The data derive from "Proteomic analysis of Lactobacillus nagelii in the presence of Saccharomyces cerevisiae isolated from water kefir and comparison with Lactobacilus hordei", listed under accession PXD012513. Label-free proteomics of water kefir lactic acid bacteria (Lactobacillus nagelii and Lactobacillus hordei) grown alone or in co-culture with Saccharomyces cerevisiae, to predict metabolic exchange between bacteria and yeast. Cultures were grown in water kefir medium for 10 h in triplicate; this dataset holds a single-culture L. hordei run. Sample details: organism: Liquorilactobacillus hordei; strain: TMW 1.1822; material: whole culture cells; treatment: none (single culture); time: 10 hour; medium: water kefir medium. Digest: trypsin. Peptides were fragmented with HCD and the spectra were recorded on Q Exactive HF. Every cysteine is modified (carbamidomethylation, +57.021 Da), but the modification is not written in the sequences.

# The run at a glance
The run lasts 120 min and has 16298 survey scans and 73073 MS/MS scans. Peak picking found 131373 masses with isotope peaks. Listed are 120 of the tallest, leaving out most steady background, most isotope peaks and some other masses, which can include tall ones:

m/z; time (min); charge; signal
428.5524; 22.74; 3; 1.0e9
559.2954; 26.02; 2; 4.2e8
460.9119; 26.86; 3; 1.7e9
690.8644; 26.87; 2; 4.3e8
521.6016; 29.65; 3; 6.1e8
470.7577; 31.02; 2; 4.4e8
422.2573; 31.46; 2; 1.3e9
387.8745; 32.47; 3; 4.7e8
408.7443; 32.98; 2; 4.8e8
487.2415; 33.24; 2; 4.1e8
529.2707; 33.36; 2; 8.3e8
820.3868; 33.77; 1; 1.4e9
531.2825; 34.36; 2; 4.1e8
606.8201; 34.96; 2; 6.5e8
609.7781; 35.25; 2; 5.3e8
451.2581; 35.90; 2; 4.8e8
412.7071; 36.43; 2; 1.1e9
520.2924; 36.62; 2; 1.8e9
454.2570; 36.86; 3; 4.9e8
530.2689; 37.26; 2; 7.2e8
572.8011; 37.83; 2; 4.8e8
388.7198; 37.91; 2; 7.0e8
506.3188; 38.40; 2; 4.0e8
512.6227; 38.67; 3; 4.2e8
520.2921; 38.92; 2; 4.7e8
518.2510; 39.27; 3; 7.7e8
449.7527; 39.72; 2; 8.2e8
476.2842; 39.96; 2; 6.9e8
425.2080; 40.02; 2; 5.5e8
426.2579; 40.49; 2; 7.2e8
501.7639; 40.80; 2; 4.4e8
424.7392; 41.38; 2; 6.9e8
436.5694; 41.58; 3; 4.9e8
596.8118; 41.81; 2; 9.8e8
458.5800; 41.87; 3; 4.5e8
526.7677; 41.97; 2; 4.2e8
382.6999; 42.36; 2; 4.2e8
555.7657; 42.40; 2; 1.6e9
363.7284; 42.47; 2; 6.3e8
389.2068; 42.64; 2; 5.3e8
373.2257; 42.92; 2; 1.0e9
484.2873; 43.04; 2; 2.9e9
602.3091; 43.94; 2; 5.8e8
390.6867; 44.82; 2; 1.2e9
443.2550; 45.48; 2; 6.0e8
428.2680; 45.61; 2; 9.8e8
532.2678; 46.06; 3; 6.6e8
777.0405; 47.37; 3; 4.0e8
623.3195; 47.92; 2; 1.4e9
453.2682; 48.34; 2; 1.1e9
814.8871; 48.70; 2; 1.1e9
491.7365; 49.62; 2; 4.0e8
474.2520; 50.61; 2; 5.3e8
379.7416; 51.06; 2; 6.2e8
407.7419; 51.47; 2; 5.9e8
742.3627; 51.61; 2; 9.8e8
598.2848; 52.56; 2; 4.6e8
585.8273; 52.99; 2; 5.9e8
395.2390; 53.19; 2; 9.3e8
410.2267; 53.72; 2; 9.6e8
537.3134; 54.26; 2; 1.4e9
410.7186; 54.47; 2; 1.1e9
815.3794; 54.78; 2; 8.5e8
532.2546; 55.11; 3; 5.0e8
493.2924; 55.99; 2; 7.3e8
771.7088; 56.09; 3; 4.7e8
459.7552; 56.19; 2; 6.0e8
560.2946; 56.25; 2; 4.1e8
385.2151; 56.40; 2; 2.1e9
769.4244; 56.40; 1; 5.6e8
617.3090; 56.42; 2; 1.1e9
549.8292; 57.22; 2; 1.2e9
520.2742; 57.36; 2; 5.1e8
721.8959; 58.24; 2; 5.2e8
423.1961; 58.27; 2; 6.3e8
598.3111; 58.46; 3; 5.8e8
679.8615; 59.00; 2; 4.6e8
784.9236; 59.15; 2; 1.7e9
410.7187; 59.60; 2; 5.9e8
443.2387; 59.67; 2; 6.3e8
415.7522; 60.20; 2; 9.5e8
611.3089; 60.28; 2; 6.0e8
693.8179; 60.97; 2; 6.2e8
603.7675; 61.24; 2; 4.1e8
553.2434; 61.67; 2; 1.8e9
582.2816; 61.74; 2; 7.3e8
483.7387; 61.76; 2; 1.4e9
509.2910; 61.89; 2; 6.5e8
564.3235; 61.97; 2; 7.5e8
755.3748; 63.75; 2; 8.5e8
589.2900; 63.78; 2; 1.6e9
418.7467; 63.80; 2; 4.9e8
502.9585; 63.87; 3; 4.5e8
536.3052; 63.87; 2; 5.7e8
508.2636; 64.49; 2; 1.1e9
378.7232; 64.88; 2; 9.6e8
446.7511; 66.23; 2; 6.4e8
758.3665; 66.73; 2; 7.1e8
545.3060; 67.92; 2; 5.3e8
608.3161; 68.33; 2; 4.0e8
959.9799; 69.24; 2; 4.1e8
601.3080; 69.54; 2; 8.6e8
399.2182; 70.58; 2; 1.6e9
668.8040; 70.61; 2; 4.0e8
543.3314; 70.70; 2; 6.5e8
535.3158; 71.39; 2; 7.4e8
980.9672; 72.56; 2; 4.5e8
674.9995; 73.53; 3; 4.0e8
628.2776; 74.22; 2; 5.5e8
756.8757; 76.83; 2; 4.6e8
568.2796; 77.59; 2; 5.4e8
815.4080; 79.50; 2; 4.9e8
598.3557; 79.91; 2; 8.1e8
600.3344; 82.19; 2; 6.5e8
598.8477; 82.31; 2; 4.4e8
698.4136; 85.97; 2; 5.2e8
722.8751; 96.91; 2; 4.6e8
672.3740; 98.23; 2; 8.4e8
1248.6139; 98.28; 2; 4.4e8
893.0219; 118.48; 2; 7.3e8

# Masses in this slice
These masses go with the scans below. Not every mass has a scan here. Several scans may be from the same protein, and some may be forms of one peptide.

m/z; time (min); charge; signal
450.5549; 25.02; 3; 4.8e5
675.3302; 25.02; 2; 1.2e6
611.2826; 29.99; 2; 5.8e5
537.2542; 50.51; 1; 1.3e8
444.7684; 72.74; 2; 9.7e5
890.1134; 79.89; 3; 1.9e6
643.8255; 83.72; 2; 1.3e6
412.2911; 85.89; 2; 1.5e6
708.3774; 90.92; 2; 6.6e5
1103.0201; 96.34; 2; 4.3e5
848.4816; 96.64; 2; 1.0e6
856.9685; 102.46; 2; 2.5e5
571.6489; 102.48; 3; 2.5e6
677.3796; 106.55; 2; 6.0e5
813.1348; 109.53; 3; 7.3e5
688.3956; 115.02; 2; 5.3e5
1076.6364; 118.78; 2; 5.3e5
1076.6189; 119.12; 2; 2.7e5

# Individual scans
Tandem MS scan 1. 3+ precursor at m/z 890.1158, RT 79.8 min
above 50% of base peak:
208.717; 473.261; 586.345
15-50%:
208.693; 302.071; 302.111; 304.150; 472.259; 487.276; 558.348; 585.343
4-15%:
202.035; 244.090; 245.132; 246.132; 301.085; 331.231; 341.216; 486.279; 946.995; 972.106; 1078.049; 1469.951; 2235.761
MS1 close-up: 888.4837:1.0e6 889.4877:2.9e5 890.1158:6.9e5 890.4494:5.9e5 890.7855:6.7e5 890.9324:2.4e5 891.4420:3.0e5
ID: not identified

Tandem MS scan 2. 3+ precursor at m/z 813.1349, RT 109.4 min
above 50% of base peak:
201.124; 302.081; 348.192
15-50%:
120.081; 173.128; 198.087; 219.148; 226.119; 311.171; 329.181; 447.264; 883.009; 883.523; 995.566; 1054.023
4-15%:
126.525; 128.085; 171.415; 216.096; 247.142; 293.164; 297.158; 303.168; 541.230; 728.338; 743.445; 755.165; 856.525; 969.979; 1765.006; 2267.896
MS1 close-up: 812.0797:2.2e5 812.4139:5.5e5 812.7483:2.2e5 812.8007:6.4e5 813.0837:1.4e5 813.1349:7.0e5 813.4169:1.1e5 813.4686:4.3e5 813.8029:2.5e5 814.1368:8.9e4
ID: TVFVPQPNVDSAIIVLTPLKER isolated at M+1
Estimated confidence: 90%
Ions assigned: [(348.192, "b3"), (201.124, "b2"), (995.566, "y18++"), (226.119, "int. PQ"), (883.009, "y16++"), (311.171, "int. PNV"), (120.081, "Imm-F"), (173.128, "a2"), (219.148, "int. VF-CO"), (447.264, "b4"), (247.142, "int. VF"), (1765.006, "y16"), (743.445, "y6"), (856.525, "y7")]

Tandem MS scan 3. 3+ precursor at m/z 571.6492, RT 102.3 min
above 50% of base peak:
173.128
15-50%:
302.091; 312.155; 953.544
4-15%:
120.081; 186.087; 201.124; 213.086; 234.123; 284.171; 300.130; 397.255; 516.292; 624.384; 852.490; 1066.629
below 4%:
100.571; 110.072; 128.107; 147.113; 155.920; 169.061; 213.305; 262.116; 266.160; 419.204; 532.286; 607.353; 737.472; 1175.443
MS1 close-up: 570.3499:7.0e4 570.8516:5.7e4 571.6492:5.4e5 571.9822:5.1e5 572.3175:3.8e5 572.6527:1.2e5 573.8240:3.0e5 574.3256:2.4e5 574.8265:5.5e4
ID: SLGQNFLTDINILHK
Estimated confidence: 99%
Ions assigned: [(173.128, "a2"), (953.544, "y8"), (201.124, "b2"), (284.171, "y2"), (852.490, "y7"), (120.081, "Imm-F"), (624.384, "y5"), (1066.629, "y9"), (186.087, "int. GQ"), (300.130, "int. GQN"), (397.255, "y3"), (147.113, "y1"), (607.353, "y10++"), (266.160, "y2-H2O"), (110.072, "Imm-H"), (737.472, "y6")]

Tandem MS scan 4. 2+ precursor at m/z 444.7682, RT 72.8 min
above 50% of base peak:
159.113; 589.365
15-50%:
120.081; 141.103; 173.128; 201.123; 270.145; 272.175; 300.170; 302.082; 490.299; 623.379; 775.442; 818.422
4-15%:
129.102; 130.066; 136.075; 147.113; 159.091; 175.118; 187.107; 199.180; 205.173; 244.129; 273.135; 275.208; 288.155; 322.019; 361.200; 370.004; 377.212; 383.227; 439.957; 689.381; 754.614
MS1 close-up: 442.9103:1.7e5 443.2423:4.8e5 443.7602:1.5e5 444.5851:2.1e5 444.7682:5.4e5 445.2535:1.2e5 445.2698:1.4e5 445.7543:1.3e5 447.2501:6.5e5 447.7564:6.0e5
ID: IWVITTR
Estimated confidence: 99%
Ions assigned: [(589.365, "y5"), (300.170, "b2"), (490.299, "y4"), (272.175, "a2"), (775.442, "y6"), (175.118, "y1"), (159.091, "Imm-W"), (377.212, "y3")]

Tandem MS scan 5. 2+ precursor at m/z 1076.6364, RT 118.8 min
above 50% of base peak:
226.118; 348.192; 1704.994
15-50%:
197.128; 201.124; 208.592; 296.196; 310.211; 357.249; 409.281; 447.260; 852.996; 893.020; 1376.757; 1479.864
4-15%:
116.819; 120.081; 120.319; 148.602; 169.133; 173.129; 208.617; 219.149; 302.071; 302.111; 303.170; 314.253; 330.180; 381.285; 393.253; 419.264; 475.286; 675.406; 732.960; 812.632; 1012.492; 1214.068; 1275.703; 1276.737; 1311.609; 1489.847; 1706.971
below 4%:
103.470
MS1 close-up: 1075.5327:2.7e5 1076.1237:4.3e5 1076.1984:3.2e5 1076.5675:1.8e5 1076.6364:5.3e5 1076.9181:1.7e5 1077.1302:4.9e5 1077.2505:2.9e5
ID: TVFVPQPNVDSAIIVLTPLK isolated at M+1
Estimated confidence: 60%
Ions assigned: [(348.192, "b3"), (226.118, "int. PQ"), (1704.994, "y16"), (201.124, "b2"), (1479.864, "y14"), (197.128, "int. VP"), (447.260, "b4"), (852.996, "y16++"), (357.249, "y3"), (173.129, "a2"), (169.133, "int. VP-CO"), (419.264, "a4"), (120.081, "Imm-F"), (330.180, "b3-H2O")]

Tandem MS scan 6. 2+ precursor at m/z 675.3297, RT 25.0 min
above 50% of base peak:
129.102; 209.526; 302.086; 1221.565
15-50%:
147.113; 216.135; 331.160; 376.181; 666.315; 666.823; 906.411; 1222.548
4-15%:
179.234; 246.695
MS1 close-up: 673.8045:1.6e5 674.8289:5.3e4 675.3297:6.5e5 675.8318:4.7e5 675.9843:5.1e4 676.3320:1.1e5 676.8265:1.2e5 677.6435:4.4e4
ID: KSDLSESQVNDK
Estimated confidence: 99%
Ions assigned: [(129.102, "y1-H2O"), (1221.565, "y11"), (376.181, "y3"), (666.823, "precursor-NH3++"), (906.411, "y8"), (666.315, "precursor-H2O++"), (147.113, "y1"), (331.160, "b3"), (216.135, "b2")]

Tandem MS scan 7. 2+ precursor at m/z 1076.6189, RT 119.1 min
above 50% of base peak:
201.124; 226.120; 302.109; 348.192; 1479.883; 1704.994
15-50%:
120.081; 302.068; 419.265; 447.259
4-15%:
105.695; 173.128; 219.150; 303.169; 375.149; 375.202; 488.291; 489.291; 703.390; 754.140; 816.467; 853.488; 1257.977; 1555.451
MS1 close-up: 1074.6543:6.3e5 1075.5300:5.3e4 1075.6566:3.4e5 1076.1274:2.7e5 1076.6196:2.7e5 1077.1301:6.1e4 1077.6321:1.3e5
ID: TVFVPQPNVDSAIIVLTPLK isolated at M+1
Estimated confidence: 50%
Other contenders: TVFVPQ[Deamidated]PNVDSAIIVLTPLK - 5%
Ions assigned (best match): [(348.192, "b3"), (1479.883, "y14"), (226.120, "int. PQ"), (1704.994, "y16"), (201.124, "b2"), (120.081, "Imm-F"), (447.259, "b4"), (419.265, "a4"), (173.128, "a2")]

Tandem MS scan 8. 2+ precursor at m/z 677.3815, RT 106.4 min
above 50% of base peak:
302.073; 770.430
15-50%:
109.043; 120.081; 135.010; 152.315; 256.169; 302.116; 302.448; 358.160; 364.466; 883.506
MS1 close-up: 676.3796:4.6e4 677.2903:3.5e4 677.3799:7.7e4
ID: EDLILWVPNVR
Estimated confidence: 75%
Ions assigned: [(770.430, "y6"), (883.506, "y7"), (358.160, "b3")]

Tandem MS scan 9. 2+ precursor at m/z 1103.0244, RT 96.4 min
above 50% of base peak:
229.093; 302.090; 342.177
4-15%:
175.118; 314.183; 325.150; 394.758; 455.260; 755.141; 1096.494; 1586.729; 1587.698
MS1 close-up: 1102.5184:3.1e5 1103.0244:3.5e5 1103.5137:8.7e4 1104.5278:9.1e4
ID: NNLIYFEDVTNNSNDYLR isolated at M+1
Estimated confidence: 90%
Ions assigned: [(342.177, "b3"), (229.093, "b2"), (455.260, "b4"), (314.183, "a3"), (1096.494, "y9"), (325.150, "b3-NH3"), (175.118, "y1")]

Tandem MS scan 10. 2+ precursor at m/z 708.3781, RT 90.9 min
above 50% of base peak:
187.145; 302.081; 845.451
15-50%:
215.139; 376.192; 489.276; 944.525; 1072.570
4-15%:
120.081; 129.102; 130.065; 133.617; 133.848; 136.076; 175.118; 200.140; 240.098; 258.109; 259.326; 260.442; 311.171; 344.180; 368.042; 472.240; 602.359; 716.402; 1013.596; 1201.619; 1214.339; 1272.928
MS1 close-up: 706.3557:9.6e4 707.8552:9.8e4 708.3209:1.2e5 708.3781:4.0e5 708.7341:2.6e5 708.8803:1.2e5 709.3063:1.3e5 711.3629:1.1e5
ID: TLEQVENLLSNR
Estimated confidence: 99%
Ions assigned: [(187.145, "a2"), (845.451, "y7"), (215.139, "b2"), (489.276, "y4"), (376.192, "y3"), (1072.570, "y9"), (1201.619, "y10"), (240.098, "int. EQ-H2O"), (716.402, "y6"), (472.240, "b4"), (344.180, "b3"), (602.359, "y5"), (258.109, "int. EQ"), (175.118, "y1")]

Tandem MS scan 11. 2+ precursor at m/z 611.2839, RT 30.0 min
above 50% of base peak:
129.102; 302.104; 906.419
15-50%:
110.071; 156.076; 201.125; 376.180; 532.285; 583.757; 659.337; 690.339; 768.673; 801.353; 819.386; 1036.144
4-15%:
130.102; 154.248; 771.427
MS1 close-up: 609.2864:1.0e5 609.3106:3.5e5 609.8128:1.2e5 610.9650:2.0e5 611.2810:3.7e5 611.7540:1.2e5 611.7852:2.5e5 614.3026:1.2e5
ID: SDLSESQVNDK
Estimated confidence: 90%
Ions assigned: [(906.419, "y8"), (129.102, "y1-H2O"), (690.339, "y6"), (819.386, "y7"), (376.180, "y3")]

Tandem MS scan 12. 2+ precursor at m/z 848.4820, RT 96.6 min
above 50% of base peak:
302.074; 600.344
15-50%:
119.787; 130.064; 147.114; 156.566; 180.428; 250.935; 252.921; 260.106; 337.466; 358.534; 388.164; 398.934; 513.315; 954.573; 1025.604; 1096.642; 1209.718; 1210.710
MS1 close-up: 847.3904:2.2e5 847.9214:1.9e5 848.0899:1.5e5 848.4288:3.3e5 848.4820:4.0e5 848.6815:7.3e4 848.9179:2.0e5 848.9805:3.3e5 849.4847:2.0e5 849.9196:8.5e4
ID: MQQVLAALQISPQIR
Estimated confidence: 99%
Ions assigned: [(600.344, "y5"), (1096.642, "y10"), (954.573, "y8"), (513.315, "y4"), (260.106, "b2"), (1025.604, "y9"), (1209.718, "y11"), (388.164, "b3")]

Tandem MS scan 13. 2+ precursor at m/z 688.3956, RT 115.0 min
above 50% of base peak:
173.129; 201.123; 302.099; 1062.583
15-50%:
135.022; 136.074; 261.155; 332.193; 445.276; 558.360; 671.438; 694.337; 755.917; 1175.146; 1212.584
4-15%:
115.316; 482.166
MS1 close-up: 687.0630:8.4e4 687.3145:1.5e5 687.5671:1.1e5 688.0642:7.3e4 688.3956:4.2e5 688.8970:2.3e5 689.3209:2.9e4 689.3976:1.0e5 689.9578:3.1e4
ID: LSIDEFILLANK
Estimated confidence: 99%
Ions assigned: [(1062.583, "y9"), (201.123, "b2"), (173.129, "a2"), (445.276, "y4"), (558.360, "y5"), (332.193, "y3"), (261.155, "y2"), (671.438, "y6")]

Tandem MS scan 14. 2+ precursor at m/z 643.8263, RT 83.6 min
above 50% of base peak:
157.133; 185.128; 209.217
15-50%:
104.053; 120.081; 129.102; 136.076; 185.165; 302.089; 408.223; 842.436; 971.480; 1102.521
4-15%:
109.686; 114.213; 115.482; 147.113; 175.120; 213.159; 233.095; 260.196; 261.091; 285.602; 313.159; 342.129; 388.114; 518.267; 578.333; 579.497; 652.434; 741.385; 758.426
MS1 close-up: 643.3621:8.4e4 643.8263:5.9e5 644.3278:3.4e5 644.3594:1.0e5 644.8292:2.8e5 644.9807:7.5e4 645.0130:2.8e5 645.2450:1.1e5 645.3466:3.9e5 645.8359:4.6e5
ID: AIMETYGLNFK
Estimated confidence: 99%
Ions assigned: [(157.133, "a2"), (185.128, "b2"), (842.436, "y7"), (1102.521, "y9"), (129.102, "y1-H2O"), (136.076, "Imm-Y"), (120.081, "Imm-F"), (104.053, "Imm-M"), (408.223, "y3"), (971.480, "y8"), (741.385, "y6"), (578.333, "y5"), (261.091, "int. ME"), (147.113, "y1"), (233.095, "int. ME-CO")]

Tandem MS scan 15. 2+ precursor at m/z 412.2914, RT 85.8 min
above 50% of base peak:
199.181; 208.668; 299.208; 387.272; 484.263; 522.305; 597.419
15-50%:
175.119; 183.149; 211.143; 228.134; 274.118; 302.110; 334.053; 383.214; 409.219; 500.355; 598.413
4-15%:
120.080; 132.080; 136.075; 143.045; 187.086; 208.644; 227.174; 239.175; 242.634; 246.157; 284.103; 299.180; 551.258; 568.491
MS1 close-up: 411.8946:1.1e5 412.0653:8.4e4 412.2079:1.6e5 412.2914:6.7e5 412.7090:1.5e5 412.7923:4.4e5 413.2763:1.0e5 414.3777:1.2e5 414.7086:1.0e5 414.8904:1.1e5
ID: LLPLIVR
Estimated confidence: 95%
Ions assigned: [(299.208, "y5++"), (199.181, "a2"), (387.272, "y3"), (500.355, "y4"), (183.149, "int. LP-CO"), (175.119, "y1"), (211.143, "int. LP"), (227.174, "b2")]

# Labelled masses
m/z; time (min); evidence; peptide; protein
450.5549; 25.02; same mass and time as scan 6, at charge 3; KSDLSESQVNDK; tilS
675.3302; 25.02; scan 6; KSDLSESQVNDK; tilS
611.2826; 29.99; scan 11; SDLSESQVNDK; tilS
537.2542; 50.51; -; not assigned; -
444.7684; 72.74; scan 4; IWVITTR; tilS
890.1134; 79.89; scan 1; not assigned; -
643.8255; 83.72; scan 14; AIMETYGLNFK; rsmA
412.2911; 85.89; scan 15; LLPLIVR; tilS
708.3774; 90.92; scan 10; TLEQVENLLSNR; tilS
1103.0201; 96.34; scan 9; NNLIYFEDVTNNSNDYLR isolated at M+1; tilS
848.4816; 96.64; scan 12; MQQVLAALQISPQIR; rsmA
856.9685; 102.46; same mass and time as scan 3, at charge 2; SLGQNFLTDINILHK; rsmA
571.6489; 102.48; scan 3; SLGQNFLTDINILHK; rsmA
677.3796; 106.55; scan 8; EDLILWVPNVR (uncertain); tilS, if the peptide is right
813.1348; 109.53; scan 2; TVFVPQPNVDSAIIVLTPLKER isolated at M+1; rsmA
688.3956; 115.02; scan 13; LSIDEFILLANK; rsmA
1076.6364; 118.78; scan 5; TVFVPQPNVDSAIIVLTPLK isolated at M+1 (uncertain); rsmA, if the peptide is right
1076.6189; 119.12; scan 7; TVFVPQPNVDSAIIVLTPLK isolated at M+1 (uncertain); rsmA, if the peptide is right

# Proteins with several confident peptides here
- Scans 2, 3, 12, 13 and 14: 5 peptides of Ribosomal RNA small subunit methyltransferase A (rsmA, A0A3Q8C8T4, Liquorilactobacillus hordei). These scans cover residues 16-26, 28-42, 196-217, 260-274 and 278-289 of its 298 residues. Scans 5 and 7 may belong here too.
- Scans 4, 6, 9, 10, 11 and 15: 6 peptides of tRNA(Ile)-lysidine synthase (tilS, A0A3Q8C8U9, Liquorilactobacillus hordei). These scans cover residues 178-195, 281-292, 370-376, 410-416 and 428-439 of its 450 residues. Scan 8 may belong here too.